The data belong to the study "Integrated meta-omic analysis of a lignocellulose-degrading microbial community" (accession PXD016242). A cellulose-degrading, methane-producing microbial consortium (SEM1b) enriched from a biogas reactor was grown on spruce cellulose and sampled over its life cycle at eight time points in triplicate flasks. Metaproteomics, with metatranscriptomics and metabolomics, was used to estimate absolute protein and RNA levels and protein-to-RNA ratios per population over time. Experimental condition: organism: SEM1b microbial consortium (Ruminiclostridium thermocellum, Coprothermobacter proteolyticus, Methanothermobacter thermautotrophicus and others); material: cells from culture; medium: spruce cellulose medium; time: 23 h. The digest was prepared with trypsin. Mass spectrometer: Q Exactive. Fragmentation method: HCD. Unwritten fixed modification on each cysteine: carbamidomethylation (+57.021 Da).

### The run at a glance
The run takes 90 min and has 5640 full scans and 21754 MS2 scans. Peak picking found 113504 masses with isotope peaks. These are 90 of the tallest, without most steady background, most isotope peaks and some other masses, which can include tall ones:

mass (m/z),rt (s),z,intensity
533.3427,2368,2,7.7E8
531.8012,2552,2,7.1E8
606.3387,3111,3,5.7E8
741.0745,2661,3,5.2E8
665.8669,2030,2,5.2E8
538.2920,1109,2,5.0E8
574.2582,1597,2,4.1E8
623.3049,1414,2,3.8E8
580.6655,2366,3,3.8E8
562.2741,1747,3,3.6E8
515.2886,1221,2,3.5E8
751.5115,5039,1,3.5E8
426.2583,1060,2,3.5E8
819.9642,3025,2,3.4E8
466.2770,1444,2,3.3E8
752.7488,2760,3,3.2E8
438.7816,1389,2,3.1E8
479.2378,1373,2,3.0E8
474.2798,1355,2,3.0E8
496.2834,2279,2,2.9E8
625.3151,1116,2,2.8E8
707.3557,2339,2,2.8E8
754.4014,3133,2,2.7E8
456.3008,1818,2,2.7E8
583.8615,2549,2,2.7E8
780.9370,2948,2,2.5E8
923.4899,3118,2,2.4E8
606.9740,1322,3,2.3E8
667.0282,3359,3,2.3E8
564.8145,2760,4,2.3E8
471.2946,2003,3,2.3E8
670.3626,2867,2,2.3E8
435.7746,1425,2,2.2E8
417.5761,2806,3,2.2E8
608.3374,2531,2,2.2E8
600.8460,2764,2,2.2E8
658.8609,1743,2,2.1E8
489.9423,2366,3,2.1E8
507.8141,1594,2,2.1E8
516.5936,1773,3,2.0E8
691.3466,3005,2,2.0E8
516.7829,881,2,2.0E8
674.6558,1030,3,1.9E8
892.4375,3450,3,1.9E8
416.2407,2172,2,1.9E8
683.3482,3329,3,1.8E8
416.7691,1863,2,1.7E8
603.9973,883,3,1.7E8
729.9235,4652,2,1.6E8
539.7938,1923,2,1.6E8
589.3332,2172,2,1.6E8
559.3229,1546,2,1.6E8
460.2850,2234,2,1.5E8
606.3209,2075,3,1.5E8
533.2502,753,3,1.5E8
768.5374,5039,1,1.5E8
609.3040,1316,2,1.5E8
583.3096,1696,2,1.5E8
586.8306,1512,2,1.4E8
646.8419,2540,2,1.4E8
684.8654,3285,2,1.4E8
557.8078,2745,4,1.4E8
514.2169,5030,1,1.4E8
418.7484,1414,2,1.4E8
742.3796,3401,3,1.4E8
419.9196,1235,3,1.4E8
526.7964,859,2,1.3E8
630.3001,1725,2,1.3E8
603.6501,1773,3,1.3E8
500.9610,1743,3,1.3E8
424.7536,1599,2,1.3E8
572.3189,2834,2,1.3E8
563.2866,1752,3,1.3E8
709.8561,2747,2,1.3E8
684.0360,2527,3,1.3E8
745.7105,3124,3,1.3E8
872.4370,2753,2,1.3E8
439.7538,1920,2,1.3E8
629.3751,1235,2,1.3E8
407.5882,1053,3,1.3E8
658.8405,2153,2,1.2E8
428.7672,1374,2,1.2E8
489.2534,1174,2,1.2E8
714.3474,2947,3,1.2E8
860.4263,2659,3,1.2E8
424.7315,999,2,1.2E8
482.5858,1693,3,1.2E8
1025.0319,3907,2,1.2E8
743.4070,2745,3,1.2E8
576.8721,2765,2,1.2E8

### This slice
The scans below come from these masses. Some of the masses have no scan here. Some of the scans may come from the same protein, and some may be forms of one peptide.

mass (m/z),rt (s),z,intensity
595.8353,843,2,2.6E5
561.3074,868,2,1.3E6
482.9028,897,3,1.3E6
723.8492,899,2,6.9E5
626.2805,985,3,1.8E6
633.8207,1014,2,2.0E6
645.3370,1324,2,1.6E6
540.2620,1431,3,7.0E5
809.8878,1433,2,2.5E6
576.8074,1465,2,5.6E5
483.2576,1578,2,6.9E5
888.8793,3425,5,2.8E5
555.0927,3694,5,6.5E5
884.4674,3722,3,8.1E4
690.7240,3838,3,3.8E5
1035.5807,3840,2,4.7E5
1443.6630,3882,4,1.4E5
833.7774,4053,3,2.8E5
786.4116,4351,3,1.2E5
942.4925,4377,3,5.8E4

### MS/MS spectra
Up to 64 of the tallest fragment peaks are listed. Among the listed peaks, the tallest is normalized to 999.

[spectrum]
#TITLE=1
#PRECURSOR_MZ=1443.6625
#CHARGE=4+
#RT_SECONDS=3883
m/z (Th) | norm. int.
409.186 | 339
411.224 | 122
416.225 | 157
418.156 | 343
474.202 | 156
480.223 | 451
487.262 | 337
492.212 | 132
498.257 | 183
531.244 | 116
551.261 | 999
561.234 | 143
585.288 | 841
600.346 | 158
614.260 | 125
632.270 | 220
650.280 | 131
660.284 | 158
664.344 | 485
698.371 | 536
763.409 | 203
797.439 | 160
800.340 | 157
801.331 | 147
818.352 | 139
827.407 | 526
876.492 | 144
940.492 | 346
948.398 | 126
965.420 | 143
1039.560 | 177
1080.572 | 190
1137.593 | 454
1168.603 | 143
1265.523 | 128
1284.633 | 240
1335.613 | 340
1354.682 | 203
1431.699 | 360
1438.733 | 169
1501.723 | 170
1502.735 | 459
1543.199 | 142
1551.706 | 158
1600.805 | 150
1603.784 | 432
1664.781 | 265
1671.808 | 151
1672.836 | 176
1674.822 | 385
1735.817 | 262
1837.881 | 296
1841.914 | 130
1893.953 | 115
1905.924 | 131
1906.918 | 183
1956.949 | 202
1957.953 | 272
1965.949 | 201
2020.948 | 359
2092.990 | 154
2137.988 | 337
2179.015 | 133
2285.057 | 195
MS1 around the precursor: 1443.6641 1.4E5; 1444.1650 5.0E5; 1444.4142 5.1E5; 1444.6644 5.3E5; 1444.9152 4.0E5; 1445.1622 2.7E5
Ranking: unassigned

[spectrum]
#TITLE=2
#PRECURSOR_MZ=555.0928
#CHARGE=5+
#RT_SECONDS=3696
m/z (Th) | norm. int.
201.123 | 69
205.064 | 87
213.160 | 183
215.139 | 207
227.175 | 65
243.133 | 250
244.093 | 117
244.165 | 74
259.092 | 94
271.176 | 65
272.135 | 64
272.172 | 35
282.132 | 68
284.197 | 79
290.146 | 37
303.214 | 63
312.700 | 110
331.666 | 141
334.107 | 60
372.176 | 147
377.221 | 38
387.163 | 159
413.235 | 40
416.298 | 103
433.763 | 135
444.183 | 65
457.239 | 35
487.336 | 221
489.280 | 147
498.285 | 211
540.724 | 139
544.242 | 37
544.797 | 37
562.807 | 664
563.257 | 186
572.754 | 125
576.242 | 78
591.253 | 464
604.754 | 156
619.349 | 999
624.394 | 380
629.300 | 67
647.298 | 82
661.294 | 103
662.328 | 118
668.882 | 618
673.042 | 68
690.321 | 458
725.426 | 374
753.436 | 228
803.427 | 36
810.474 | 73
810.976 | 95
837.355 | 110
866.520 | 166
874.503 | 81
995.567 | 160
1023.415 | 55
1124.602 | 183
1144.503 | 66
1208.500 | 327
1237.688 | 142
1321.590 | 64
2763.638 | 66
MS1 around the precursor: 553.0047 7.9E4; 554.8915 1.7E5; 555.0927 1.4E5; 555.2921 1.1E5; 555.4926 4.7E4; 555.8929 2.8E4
Ranking: {"ERDGFVMGEGAGILILEELDHALKR with an M+3 precursor": "fairly confident"}
Protein: 3-oxoacyl-[acyl-carrier-protein] synthase 2 (SAMN05660923_01068, A0A1H2VBJ3, Tepidimicrobium xylanilyticum)
Assignments: 303.214 y2, 416.298 y3, 487.336 y4, 624.394 y5, 312.700 y5²⁺, 668.882 y11²⁺, 725.426 y12²⁺, 810.474 y14²⁺, 874.503 y16²⁺, 810.976 y14²⁺ 13C

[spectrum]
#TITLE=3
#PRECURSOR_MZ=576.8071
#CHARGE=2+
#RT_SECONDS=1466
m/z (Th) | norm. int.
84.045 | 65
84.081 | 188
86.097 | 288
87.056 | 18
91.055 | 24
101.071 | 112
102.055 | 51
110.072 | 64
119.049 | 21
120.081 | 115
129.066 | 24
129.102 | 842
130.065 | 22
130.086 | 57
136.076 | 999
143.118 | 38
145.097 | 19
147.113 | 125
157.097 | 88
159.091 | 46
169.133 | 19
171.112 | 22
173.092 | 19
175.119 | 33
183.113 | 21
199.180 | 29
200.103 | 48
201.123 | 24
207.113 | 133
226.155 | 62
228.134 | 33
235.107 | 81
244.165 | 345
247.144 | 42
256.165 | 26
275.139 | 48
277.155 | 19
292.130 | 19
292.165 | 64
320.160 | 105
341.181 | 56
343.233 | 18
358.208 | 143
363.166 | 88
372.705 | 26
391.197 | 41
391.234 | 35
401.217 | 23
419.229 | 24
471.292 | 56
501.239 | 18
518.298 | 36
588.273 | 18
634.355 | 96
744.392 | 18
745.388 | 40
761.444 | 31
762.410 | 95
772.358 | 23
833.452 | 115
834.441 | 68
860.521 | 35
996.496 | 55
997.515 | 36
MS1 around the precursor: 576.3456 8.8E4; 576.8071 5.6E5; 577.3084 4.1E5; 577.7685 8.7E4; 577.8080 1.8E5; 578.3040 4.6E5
Ranking: {"GVYAQYINPK": "confident"}
Protein: Aspartokinase (lysC, L7VND7, Thermoclostridium stercorarium)
Assignments: 147.113 y1, 244.165 y2, 358.208 y3, 471.292 y4, 634.355 y5, 762.410 y6, 833.452 y7, 157.097 b2, 320.160 b3, 391.197 b4, 130.086 y1-NH3, 226.155 y2-H2O, 341.181 y3-NH3, 745.388 y6-NH3, 129.102 a2, 292.165 a3, 200.103 int(AQ), 207.113 int(YA-CO), 228.134 int(IN), 235.107 int(YA), 277.155 int(YI), 292.130 int(QY), 363.166 int(YAQ), 84.045 Imm-Q-NH3, 84.081 Imm-K-NH3, 86.097 Imm-L/I, 87.056 Imm-N, 101.071 Imm-Q, 136.076 Imm-Y

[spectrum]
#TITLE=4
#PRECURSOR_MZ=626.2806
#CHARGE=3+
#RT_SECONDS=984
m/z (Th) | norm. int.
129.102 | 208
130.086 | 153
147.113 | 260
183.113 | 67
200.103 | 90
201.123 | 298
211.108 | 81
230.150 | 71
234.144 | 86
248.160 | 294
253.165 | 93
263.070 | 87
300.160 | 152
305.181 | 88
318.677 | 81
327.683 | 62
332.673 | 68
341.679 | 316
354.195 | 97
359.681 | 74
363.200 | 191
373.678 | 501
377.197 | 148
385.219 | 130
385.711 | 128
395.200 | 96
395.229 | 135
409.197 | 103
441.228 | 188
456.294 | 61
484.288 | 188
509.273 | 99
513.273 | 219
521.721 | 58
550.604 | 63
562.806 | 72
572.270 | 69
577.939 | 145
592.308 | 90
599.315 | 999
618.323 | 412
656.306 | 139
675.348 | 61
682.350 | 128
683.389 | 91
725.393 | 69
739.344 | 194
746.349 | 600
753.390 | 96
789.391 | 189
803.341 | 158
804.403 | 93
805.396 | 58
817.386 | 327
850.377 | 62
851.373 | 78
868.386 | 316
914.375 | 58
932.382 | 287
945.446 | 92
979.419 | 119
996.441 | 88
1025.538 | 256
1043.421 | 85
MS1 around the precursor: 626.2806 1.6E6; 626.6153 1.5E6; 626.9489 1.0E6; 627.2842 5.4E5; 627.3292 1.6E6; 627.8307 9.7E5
Ranking: {"IRDVDM(ox)AQEMM(diox)NFTK": "tentative", "IRDVDM(ox)AQEM(diox)MNFTK": "doubtful"}
The peaks do not settle the modification site.
Protein: Flagellin (Cthe_2236, A3DHK9, Acetivibrio thermocellus)
Assignments for the leading candidate: 147.113 y1, 248.160 y2, 395.229 y3, 509.273 y4, 803.341 y6, 932.382 y7, 385.219 b3, 484.288 b4, 599.315 b5, 300.160 b5²⁺, 746.349 b6, 373.678 b6²⁺, 817.386 b7, 409.197 b7²⁺, 945.446 b8, 129.102 y1-H2O, 130.086 y1-NH3, 230.150 y2-H2O, 914.375 y7-H2O, 1043.421 y8-NH3, 521.721 y8-H2O²⁺, 253.165 b2-NH3, 682.350 b6-CH4SO, 753.390 b7-CH4SO, 456.294 a4, 789.391 a7, 200.103 int(AQ), 263.070 int(DM(ox))

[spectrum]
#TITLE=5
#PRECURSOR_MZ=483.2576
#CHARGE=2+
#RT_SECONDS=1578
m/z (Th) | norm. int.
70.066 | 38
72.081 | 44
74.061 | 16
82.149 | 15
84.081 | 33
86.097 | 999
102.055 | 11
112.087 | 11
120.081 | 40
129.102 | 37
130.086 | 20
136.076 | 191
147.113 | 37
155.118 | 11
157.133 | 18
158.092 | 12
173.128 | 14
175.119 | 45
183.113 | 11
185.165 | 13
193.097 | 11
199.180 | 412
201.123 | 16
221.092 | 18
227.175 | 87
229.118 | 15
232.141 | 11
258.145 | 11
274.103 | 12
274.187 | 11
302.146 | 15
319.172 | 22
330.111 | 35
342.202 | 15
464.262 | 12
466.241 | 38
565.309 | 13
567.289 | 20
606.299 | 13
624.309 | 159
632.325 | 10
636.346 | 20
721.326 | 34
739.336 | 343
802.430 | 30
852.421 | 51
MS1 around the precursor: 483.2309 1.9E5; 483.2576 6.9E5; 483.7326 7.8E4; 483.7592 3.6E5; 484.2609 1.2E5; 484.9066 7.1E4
Ranking: {"LLDGTFSGR": "confident"}
Protein: Flagellin (Cthe_2236, A3DHK9, Acetivibrio thermocellus)
Assignments: 175.119 y1, 232.141 y2, 319.172 y3, 466.241 y4, 567.289 y5, 624.309 y6, 739.336 y7, 852.421 y8, 227.175 b2, 342.202 b3, 158.092 y1-NH3, 302.146 y3-NH3, 606.299 y6-H2O, 721.326 y7-H2O, 199.180 a2, 201.123 int(LD-CO), 229.118 int(LD), 274.103 int(DGT), 74.061 Imm-T, 86.097 Imm-L/I, 112.087 Imm-R-NH3, 120.081 Imm-F

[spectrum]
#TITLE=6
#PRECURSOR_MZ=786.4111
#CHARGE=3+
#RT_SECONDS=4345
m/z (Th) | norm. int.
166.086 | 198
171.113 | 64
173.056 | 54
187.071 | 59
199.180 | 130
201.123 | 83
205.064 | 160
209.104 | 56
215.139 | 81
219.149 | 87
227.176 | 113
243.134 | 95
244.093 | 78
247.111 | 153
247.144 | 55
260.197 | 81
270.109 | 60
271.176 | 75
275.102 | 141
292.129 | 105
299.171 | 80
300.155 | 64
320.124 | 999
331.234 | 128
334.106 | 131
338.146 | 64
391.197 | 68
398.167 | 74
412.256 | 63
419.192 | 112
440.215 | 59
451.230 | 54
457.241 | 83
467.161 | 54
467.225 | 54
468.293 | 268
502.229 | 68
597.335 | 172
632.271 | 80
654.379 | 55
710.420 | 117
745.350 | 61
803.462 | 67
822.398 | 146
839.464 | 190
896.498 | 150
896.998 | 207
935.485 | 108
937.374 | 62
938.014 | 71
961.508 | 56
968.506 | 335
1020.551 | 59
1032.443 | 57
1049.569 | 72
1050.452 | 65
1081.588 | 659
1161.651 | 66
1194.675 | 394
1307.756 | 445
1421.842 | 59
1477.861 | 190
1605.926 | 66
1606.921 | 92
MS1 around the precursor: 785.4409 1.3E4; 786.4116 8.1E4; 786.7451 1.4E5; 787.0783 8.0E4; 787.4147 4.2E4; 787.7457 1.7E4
Ranking: unidentified

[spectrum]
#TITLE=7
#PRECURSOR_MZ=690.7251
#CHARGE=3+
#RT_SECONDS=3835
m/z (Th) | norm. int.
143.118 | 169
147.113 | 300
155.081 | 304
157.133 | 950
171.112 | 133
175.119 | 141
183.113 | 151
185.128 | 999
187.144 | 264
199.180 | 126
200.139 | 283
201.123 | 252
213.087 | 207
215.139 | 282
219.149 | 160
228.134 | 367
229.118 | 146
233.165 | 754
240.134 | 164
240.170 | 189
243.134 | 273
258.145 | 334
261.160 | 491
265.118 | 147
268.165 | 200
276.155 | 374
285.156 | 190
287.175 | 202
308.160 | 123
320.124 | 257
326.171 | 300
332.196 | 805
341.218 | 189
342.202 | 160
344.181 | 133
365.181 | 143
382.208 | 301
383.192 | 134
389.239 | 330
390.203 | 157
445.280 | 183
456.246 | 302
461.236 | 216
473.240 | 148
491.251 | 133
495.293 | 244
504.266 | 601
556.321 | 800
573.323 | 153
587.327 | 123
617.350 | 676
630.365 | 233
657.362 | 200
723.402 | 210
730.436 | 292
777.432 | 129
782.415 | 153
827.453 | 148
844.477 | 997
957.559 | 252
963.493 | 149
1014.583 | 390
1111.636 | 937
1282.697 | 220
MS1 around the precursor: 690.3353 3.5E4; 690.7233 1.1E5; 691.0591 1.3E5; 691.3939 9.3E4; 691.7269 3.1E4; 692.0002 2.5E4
Ranking: {"AIFIETIGNPGINLIDIEK": "confident"}
Protein: Methionine gamma-lyase MdeA (mdeA, L7VPS5, Thermoclostridium stercorarium)
Assignments: 147.113 y1, 276.155 y2, 389.239 y3, 504.266 y4, 617.350 y5, 730.436 y6, 844.477 y7, 957.559 y8, 1014.583 y9, 1111.636 y10, 556.321 y10²⁺, 1282.697 y12, 185.128 b2, 332.196 b3, 445.280 b4, 258.145 y2-H2O, 657.362 b6-H2O, 157.133 a2, 143.118 int(IG-CO), 155.081 int(PG), 171.112 int(IG), 187.144 int(TI-CO), 200.139 int(IN-CO), 201.123 int(ID-CO), 215.139 int(TI), 228.134 int(IN), 229.118 int(ID), 233.165 int(IF-CO), 243.134 int(IE), 261.160 int(IF), 268.165 int(PGI), 285.156 int(IGN), 326.171 int(IET-H2O), 341.218 int(INL), 342.202 int(LID), 344.181 int(IET), 382.208 int(IGNP), 390.203 int(FIE), 456.246 int(NLID), 491.251 int(FIET), 495.293 int(PGINL)

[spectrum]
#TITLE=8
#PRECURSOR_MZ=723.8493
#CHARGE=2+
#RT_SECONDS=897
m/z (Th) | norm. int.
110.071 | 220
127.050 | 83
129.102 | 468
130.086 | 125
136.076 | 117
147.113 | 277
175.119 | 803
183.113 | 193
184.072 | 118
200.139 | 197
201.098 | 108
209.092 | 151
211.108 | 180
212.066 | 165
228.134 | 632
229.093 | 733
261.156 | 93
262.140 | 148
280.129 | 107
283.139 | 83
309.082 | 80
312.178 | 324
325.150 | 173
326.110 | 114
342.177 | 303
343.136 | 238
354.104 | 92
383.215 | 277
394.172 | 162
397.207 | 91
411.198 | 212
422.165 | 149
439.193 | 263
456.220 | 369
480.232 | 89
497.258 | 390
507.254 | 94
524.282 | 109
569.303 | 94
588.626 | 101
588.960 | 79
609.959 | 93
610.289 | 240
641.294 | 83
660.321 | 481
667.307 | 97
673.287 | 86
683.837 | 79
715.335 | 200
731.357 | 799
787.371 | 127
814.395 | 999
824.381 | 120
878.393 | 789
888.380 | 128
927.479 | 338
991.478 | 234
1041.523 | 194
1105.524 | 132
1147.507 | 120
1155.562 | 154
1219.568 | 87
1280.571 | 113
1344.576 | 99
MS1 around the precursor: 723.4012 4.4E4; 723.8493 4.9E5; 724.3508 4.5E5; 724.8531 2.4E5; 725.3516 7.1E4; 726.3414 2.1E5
Ranking: {"INNNIM(ox)AYNAHR": "confident"}
Protein: Flagellin (Cthe_2236, A3DHK9, Acetivibrio thermocellus)
Assignments: 175.119 y1, 312.178 y2, 383.215 y3, 497.258 y4, 660.321 y5, 731.357 y6, 878.393 y7, 991.478 y8, 1105.524 y9, 1219.568 y10, 610.289 y10²⁺, 667.307 y11²⁺, 228.134 b2, 342.177 b3, 456.220 b4, 569.303 b5, 787.371 b7, 480.232 y4-NH3, 814.395 y7-CH4SO, 927.479 y8-CH4SO, 1041.523 y9-CH4SO, 1155.562 y10-CH4SO, 211.108 b2-NH3, 325.150 b3-NH3, 439.193 b4-NH3, 200.139 a2, 715.335 precursor-NH3²⁺, 201.098 int(NN-CO), 229.093 int(NN), 343.136 int(NNN), 110.071 Imm-H, 136.076 Imm-Y

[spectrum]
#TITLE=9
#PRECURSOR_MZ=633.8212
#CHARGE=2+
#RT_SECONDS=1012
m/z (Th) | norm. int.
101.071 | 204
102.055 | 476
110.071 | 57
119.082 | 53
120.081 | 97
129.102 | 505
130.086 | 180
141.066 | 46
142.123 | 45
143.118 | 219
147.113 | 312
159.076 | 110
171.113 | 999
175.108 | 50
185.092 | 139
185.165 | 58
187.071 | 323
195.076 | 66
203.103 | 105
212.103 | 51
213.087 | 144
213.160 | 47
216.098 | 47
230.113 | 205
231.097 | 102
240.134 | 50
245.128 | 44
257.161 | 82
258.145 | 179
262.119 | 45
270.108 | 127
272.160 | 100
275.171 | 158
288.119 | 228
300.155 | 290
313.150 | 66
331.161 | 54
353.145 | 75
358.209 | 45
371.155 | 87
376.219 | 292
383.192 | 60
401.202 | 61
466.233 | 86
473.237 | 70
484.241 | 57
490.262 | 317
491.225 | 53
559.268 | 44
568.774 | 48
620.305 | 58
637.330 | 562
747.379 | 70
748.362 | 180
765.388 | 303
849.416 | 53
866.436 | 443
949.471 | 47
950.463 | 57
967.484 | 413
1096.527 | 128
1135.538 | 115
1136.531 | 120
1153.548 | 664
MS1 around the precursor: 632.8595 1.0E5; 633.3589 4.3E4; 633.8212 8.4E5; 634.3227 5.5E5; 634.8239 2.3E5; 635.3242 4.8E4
Ranking: {"IGETTQFNTQK": "confident"}
Protein: Flagellin (Cthe_2236, A3DHK9, Acetivibrio thermocellus)
Assignments: 147.113 y1, 275.171 y2, 376.219 y3, 490.262 y4, 637.330 y5, 765.388 y6, 866.436 y7, 967.484 y8, 484.241 y8²⁺, 1096.527 y9, 1153.548 y10, 171.113 b2, 300.155 b3, 401.202 b4, 129.102 y1-H2O, 130.086 y1-NH3, 257.161 y2-H2O, 258.145 y2-NH3, 358.209 y3-H2O, 473.237 y4-NH3, 620.305 y5-NH3, 747.379 y6-H2O, 748.362 y6-NH3, 849.416 y7-NH3, 949.471 y8-H2O, 950.463 y8-NH3, 1135.538 y10-H2O, 1136.531 y10-NH3, 143.118 a2, 272.160 a3, 159.076 int(GE-CO), 175.108 int(TT-CO), 185.092 int(TT-H2O), 187.071 int(GE), 203.103 int(TT), 212.103 int(TQ-H2O), 213.087 int(ET-H2O), 216.098 int(NT), 230.113 int(TQ), 231.097 int(ET), 262.119 int(FN), 270.108 int(GET-H2O), 288.119 int(GET), 313.150 int(TTQ-H2O), 331.161 int(TTQ), 491.225 int(TQFN), 101.071 Imm-Q, 102.055 Imm-E, 120.081 Imm-F

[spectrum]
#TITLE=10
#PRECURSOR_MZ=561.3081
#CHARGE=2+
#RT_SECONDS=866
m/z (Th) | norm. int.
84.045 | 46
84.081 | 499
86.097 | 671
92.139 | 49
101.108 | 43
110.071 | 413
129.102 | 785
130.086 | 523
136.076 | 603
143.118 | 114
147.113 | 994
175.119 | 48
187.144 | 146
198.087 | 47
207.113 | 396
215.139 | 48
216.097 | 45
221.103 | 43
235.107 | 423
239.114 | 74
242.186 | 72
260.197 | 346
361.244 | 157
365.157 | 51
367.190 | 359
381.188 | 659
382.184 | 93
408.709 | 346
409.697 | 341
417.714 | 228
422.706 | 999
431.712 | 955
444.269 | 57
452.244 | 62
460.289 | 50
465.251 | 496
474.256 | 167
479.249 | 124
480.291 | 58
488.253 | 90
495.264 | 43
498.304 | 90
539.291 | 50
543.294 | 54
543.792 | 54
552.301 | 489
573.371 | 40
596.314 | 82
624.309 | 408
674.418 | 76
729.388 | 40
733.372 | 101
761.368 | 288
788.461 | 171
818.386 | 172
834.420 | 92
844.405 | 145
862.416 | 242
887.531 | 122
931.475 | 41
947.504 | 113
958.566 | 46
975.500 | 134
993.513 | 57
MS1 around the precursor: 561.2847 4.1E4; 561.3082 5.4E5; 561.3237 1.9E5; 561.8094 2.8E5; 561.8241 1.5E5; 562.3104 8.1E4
Ranking: {"(pyro)-QNRLEHTIK": "confident"}
Protein: Flagellin (Cthe_2236, A3DHK9, Acetivibrio thermocellus)
Assignments: 147.113 y1, 260.197 y2, 361.244 y3, 498.304 y4, 382.184 b3, 495.264 b4, 624.309 b5, 761.368 b6, 381.188 b6²⁺, 862.416 b7, 431.712 b7²⁺, 975.500 b8, 488.253 b8²⁺, 129.102 y1-H2O, 130.086 y1-NH3, 242.186 y2-H2O, 480.291 y4-H2O, 365.157 b3-NH3, 844.405 b7-H2O, 422.706 b7-H2O²⁺, 479.249 b8-H2O²⁺, 84.045 a1, 198.087 a2, 596.314 a5, 733.372 a6, 834.420 a7, 947.504 a8, 552.301 precursor-H2O²⁺, 187.144 int(TI-CO), 215.139 int(TI), 221.103 int(HT-H2O), 239.114 int(HT), 84.081 Imm-K-NH3, 86.097 Imm-L/I, 101.108 Imm-K, 110.071 Imm-H

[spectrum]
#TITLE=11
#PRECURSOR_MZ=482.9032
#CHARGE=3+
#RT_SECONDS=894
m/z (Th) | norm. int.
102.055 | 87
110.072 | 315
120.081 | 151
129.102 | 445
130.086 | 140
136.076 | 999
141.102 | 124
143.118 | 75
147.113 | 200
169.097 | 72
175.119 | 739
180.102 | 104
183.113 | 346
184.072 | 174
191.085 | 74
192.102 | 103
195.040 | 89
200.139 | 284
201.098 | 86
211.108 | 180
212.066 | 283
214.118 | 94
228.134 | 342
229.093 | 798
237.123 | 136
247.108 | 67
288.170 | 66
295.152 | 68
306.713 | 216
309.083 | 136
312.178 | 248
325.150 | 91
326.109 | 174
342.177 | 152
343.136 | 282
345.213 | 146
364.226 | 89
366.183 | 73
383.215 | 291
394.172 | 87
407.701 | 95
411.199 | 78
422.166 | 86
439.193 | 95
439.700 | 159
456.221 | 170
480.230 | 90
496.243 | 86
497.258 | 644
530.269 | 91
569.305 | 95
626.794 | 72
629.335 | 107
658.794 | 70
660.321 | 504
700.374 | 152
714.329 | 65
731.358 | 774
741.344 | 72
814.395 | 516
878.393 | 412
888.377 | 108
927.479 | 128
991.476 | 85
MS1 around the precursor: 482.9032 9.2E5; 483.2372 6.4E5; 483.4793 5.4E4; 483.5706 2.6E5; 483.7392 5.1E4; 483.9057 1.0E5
The same neutral mass as scan 8, in a different charge state and at about the same time. Shared peaks include that scan's y1, y2, y3, y4, y5, y6, y7 and y8.
Ranking: {"INNNIM(ox)AYNAHR": "confident"}
Protein: Flagellin (Cthe_2236, A3DHK9, Acetivibrio thermocellus)
Assignments: 175.119 y1, 312.178 y2, 383.215 y3, 497.258 y4, 660.321 y5, 731.358 y6, 366.183 y6²⁺, 878.393 y7, 439.700 y7²⁺, 991.476 y8, 496.243 y8²⁺, 228.134 b2, 342.177 b3, 456.221 b4, 569.305 b5, 295.152 y2-NH3, 480.230 y4-NH3, 714.329 y6-NH3, 814.395 y7-CH4SO, 407.701 y7-CH4SO²⁺, 927.479 y8-CH4SO, 658.794 y11-NH3²⁺, 211.108 b2-NH3, 325.150 b3-NH3, 439.193 b4-NH3, 200.139 a2, 201.098 int(NN-CO), 229.093 int(NN), 343.136 int(NNN), 110.072 Imm-H, 136.076 Imm-Y

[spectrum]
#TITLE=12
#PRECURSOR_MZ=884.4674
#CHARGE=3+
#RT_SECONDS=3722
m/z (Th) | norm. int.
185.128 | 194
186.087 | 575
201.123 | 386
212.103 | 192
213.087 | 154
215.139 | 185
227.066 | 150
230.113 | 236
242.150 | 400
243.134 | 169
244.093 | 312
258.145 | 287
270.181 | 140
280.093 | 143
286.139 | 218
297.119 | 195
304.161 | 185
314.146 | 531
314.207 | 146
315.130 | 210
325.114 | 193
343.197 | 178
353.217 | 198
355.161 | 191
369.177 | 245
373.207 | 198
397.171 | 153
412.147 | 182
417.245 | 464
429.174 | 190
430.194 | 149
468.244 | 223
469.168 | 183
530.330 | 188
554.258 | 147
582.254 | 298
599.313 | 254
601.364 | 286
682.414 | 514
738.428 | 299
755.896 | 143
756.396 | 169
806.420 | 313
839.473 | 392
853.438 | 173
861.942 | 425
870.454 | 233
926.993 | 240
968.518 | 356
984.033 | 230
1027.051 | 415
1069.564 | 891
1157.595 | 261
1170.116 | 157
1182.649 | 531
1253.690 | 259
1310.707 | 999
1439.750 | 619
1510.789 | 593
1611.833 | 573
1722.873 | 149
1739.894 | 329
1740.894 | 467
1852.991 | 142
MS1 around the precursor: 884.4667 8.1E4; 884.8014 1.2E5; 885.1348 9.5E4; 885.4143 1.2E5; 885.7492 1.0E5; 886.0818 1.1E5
Ranking: {"NAQDGISLIQTAEGALTETHAILQ(deam)R": "fairly confident"}
Protein: Flagellin (Cthe_2236, A3DHK9, Acetivibrio thermocellus)
Assignments: 304.161 y2, 417.245 y3, 530.330 y4, 601.364 y5, 738.428 y6, 839.473 y7, 968.518 y8, 1069.564 y9, 1182.649 y10, 1253.690 y11, 1310.707 y12, 1439.750 y13, 1510.789 y14, 755.896 y14²⁺, 1611.833 y15, 806.420 y15²⁺, 1739.894 y16, 870.454 y16²⁺, 1852.991 y17, 926.993 y17²⁺, 1027.051 y19²⁺, 186.087 b2, 314.146 b3, 429.174 b4, 1722.873 y16-NH3, 861.942 y16-NH3²⁺, 297.119 b3-NH3, 412.147 b4-NH3, 469.168 b5-NH3, 582.254 b6-NH3, 185.128 int(AL), 201.123 int(IS), 212.103 int(QT-H2O), 215.139 int(LT), 230.113 int(QT), 242.150 int(IQ), 243.134 int(LQ(deam)), 244.093 int(QD), 258.145 int(GIS), 286.139 int(DGI), 314.207 int(ISL), 315.130 int(AQD), 343.197 int(IQT), 430.194 int(QTAE), 756.396 y14²⁺ 13C, 1740.894 y16 13C

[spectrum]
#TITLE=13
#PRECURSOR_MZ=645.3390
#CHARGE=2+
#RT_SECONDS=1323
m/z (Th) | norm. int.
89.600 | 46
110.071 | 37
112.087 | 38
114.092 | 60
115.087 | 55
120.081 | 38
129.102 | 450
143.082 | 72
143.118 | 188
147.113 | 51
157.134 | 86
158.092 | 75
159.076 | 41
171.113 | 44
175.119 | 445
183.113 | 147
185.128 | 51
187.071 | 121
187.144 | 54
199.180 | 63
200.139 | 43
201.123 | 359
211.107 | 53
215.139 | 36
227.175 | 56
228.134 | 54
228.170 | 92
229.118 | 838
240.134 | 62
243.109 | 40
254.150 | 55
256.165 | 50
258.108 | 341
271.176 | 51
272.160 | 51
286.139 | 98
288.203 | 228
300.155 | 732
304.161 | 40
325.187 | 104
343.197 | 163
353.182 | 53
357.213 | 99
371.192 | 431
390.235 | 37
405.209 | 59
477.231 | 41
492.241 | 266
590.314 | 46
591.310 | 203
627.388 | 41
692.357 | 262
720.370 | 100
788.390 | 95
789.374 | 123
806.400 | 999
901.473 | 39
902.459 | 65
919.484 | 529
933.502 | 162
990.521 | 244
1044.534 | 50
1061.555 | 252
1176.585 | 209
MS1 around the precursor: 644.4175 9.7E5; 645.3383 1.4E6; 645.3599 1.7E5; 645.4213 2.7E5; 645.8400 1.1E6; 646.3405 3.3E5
Ranking: {"IDAAINTVSTER": "confident"}
Protein: a variant or close relative of Flagellin (Cthe_2236, A3DHK9, Acetivibrio thermocellus)
Assignments: 175.119 y1, 304.161 y2, 405.209 y3, 492.241 y4, 591.310 y5, 692.357 y6, 806.400 y7, 919.484 y8, 990.521 y9, 1061.555 y10, 1176.585 y11, 229.118 b2, 300.155 b3, 371.192 b4, 158.092 y1-NH3, 788.390 y7-H2O, 789.374 y7-NH3, 901.473 y8-H2O, 902.459 y8-NH3, 1044.534 y10-NH3, 211.107 b2-H2O, 353.182 b4-H2O, 201.123 a2, 272.160 a3, 343.197 a4, 115.087 int(AA-CO), 143.082 int(AA), 157.134 int(AI-CO), 159.076 int(DA-CO), 185.128 int(AI), 187.071 int(DA), 200.139 int(IN-CO), 228.134 int(IN), 256.165 int(AAI), 258.108 int(DAA), 112.087 Imm-R-NH3

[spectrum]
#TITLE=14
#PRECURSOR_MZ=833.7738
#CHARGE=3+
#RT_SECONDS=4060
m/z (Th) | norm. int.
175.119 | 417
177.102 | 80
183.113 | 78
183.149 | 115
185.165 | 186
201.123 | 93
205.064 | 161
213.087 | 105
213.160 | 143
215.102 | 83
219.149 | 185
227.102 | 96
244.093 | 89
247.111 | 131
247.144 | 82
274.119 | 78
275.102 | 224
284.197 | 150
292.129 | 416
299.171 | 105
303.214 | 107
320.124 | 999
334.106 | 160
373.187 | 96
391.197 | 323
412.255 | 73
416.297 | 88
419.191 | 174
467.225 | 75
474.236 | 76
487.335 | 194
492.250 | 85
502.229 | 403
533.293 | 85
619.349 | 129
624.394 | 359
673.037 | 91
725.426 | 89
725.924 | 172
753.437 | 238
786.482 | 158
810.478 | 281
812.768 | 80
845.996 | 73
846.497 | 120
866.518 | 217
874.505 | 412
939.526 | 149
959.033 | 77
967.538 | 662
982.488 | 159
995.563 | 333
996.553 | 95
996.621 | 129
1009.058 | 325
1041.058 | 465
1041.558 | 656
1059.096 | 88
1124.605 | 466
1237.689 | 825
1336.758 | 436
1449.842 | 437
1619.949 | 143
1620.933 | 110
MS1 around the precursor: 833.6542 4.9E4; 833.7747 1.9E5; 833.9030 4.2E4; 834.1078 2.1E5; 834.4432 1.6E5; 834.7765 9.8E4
Ranking: {"DGFVM(ox)GEGAGILILEELDHALKR": "confident"}
Protein: 3-oxoacyl-[acyl-carrier-protein] synthase 2 (SAMN05660923_01068, A0A1H2VBJ3, Tepidimicrobium xylanilyticum)
Assignments: 175.119 y1, 303.214 y2, 416.297 y3, 487.335 y4, 624.394 y5, 1336.758 y11, 1449.842 y12, 725.426 y12²⁺, 1619.949 y14, 810.478 y14²⁺, 845.996 y15²⁺, 874.505 y16²⁺, 967.538 y18²⁺, 1041.058 y19²⁺, 320.124 b3, 419.191 b4, 959.033 y18-NH3²⁺, 1009.058 y19-CH4SO²⁺, 502.229 b5-CH4SO, 292.129 a3, 391.197 a4, 205.064 int(M(ox)G), 219.149 int(FV-CO), 244.093 int(GEG), 247.111 int(VM(ox)), 247.144 int(FV), 284.197 int(GIL), 299.171 int(GAGI), 334.106 int(M(ox)GE), 846.497 y15²⁺ 13C, 1041.558 y19²⁺ 13C

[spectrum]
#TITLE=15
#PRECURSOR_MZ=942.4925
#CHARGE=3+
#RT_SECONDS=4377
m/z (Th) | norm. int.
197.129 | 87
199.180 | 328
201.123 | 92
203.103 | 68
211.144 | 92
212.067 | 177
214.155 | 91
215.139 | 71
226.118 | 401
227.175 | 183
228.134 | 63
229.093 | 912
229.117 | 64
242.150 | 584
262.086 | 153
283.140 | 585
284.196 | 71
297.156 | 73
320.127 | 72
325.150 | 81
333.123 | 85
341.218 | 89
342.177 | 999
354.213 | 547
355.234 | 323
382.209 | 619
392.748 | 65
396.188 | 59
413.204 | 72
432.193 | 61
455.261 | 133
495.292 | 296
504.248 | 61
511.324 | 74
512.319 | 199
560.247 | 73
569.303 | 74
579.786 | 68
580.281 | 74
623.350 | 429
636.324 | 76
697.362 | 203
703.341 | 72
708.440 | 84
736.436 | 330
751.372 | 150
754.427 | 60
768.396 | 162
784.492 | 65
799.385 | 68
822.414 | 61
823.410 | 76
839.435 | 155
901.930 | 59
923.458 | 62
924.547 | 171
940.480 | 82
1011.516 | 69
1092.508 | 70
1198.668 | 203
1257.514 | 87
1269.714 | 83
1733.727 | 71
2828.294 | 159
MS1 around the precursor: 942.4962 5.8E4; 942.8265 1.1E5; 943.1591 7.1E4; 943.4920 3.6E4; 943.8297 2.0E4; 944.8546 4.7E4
Ranking: {"NNILNQAATAM(ox)LAQANM(ox)VPQGVLQLLG": "fairly confident"}
Protein: a variant or close relative of Flagellin (Cthe_2236, A3DHK9, Acetivibrio thermocellus)
Assignments: 924.547 y9, 229.093 b2, 342.177 b3, 455.261 b4, 569.303 b5, 697.362 b6, 768.396 b7, 839.435 b8, 940.480 b9, 1011.516 b10, 284.196 y3-H2O, 212.067 b2-NH3, 325.150 b3-NH3, 751.372 b7-NH3, 822.414 b8-NH3, 923.458 b9-NH3, 283.140 int(PQG), 320.127 int(TAM(ox)), 333.123 int(ANM(ox)), 341.218 int(NIL), 355.234 int(LQL), 382.209 int(VPQG), 432.193 int(ANM(ox)V), 495.292 int(PQGVL), 623.350 int(PQGVLQ)

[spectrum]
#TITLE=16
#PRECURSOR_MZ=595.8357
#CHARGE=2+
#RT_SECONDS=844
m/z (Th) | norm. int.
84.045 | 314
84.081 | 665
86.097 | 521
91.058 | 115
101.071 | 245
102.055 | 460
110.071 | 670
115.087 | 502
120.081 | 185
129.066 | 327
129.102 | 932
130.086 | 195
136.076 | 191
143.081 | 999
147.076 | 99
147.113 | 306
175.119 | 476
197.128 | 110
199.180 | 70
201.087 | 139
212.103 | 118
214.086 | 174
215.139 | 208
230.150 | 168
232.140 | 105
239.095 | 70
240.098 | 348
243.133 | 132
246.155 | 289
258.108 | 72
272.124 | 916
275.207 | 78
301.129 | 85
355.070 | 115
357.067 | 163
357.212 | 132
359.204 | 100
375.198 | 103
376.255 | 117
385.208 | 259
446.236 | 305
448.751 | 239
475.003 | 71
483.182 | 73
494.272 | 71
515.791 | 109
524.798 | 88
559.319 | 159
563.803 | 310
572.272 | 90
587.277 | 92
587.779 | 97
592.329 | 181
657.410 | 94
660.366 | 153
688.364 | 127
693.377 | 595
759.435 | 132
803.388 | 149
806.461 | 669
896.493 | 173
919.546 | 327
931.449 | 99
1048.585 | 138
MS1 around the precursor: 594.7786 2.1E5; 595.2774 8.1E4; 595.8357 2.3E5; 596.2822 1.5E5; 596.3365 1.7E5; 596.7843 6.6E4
Ranking: {"AAEIITSETKK": "confident"}
Protein: Fe-S cluster domain protein (Cthe_0335, A3DC94, Acetivibrio thermocellus)
Assignments: 147.113 y1, 275.207 y2, 376.255 y3, 592.329 y5, 693.377 y6, 806.461 y7, 919.546 y8, 1048.585 y9, 524.798 y9²⁺, 143.081 b2, 272.124 b3, 385.208 b4, 129.102 y1-H2O, 130.086 y1-NH3, 515.791 y9-H2O²⁺, 115.087 a2, 357.212 a4, 84.045 Imm-E-H2O, 84.081 Imm-K-NH3, 86.097 Imm-L/I, 102.055 Imm-E

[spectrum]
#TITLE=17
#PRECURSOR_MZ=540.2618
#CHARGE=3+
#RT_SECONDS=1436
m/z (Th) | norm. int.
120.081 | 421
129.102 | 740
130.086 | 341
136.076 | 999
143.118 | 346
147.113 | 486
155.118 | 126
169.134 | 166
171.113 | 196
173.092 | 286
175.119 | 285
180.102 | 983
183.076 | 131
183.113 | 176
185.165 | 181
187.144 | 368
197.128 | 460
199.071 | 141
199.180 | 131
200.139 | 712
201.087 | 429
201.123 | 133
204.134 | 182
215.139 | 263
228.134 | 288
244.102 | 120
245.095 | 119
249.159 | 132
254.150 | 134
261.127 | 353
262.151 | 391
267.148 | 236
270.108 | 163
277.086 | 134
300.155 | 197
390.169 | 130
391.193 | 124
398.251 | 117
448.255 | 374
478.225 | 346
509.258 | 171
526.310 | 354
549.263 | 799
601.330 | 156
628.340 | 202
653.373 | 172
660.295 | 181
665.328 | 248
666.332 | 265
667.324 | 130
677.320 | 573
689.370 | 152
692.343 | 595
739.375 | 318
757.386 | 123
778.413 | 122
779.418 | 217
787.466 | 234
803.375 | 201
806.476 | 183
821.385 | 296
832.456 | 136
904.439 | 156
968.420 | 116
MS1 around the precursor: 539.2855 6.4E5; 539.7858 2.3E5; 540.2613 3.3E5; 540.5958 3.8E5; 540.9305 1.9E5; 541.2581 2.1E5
Ranking: {"NLDTAAENLQASESR": "confident"}
Protein: Flagellin (Cthe_2236, A3DHK9, Acetivibrio thermocellus)
Assignments: 175.119 y1, 262.151 y2, 391.193 y3, 478.225 y4, 549.263 y5, 677.320 y6, 904.439 y8, 228.134 b2, 660.295 y6-NH3, 200.139 a2
Probable second peptide in the scan: RLQQYVEKEWIK (3+), giving 147.113 y1, 398.251 b3, 526.310 b4, 689.370 b5, 832.456 y6

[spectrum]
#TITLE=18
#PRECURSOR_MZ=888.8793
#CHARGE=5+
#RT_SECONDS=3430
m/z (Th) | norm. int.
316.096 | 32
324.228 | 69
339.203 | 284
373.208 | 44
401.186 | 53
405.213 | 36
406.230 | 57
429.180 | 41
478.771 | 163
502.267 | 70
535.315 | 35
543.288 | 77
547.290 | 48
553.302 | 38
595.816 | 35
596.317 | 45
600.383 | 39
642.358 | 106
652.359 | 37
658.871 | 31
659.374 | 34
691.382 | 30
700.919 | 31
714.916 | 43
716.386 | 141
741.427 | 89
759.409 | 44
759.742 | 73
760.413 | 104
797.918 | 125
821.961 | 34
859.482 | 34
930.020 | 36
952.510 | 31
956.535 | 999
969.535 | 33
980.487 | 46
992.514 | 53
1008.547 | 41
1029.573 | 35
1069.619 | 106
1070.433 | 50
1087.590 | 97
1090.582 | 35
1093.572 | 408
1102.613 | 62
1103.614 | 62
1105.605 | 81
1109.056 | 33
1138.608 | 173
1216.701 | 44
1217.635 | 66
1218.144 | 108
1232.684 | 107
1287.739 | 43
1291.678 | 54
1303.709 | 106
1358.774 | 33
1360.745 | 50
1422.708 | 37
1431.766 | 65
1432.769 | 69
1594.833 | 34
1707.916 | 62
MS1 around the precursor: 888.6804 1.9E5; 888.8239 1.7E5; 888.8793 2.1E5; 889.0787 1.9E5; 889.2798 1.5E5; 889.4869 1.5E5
Ranking: {"VAEIAHENKIPLIVDNTFGTPYLIRPFEYGADIVVHSATK with an M+2 precursor": "fairly confident"}
Protein: Methionine gamma-lyase MdeA (mdeA, L7VPS5, Thermoclostridium stercorarium)
Assignments: 406.230 y4, 543.288 y5, 642.358 y6, 741.427 y7, 969.535 y9, 1008.547 y18²⁺, 1138.608 y20²⁺, 759.409 y20³⁺, 1217.635 y22²⁺, 992.514 b9, 1105.605 b10, 553.302 b10²⁺, 714.916 b13²⁺, 821.961 b15²⁺, 952.510 y9-NH3, 1087.590 b10-H2O, 759.742 y20³⁺ 13C, 1218.144 y22²⁺ 13C

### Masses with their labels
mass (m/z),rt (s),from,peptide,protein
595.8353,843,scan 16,AAEIITSETKK,Fe-S cluster domain protein (A3DC94)
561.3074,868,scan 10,(pyro)-QNRLEHTIK,Flagellin (A3DHK9)
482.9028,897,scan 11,INNNIM(ox)AYNAHR,Flagellin (A3DHK9)
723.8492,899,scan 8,INNNIM(ox)AYNAHR,Flagellin (A3DHK9)
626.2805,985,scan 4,IRDVDM(ox)AQEMM(diox)NFTK (site uncertain),Flagellin (A3DHK9)
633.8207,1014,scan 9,IGETTQFNTQK,Flagellin (A3DHK9)
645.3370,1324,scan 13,IDAAINTVSTER,a variant or close relative of Flagellin (A3DHK9)
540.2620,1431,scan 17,NLDTAAENLQASESR,Flagellin (A3DHK9)
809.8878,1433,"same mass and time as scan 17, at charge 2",NLDTAAENLQASESR,Flagellin (A3DHK9)
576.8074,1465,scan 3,GVYAQYINPK,lysC
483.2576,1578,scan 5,LLDGTFSGR,Flagellin (A3DHK9)
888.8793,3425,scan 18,VAEIAHENKIPLIVDNTFGTPYLIRPFEYGADIVVHSATK with an M+2 precursor,mdeA
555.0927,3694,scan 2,ERDGFVMGEGAGILILEELDHALKR with an M+3 precursor,3-oxoacyl-[acyl-carrier-protein] synthase 2 (A0A1H2VBJ3)
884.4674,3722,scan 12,NAQDGISLIQTAEGALTETHAILQ(deam)R,Flagellin (A3DHK9)
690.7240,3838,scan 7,AIFIETIGNPGINLIDIEK,mdeA
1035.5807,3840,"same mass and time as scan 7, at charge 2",AIFIETIGNPGINLIDIEK,mdeA
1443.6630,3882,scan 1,unlabelled,-
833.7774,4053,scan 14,DGFVM(ox)GEGAGILILEELDHALKR,3-oxoacyl-[acyl-carrier-protein] synthase 2 (A0A1H2VBJ3)
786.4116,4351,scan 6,unlabelled,-
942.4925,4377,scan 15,NNILNQAATAM(ox)LAQANM(ox)VPQGVLQLLG,a variant or close relative of Flagellin (A3DHK9)

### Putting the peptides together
- Scans 2 and 14: 2 peptides of 3-oxoacyl-[acyl-carrier-protein] synthase 2 (SAMN05660923_01068, A0A1H2VBJ3, Tepidimicrobium xylanilyticum). These scans cover residues 224-248 of its 412 residues.
- Scans 4, 5, 8, 9, 10, 11, 12, 13, 15 and 17: 9 peptides of Flagellin (Cthe_2236, A3DHK9, Acetivibrio thermocellus) or of its close relatives.
- Scans 7 and 18: 2 peptides of Methionine gamma-lyase MdeA (mdeA, L7VPS5, Thermoclostridium stercorarium). These scans cover residues 167-225 of its 445 residues.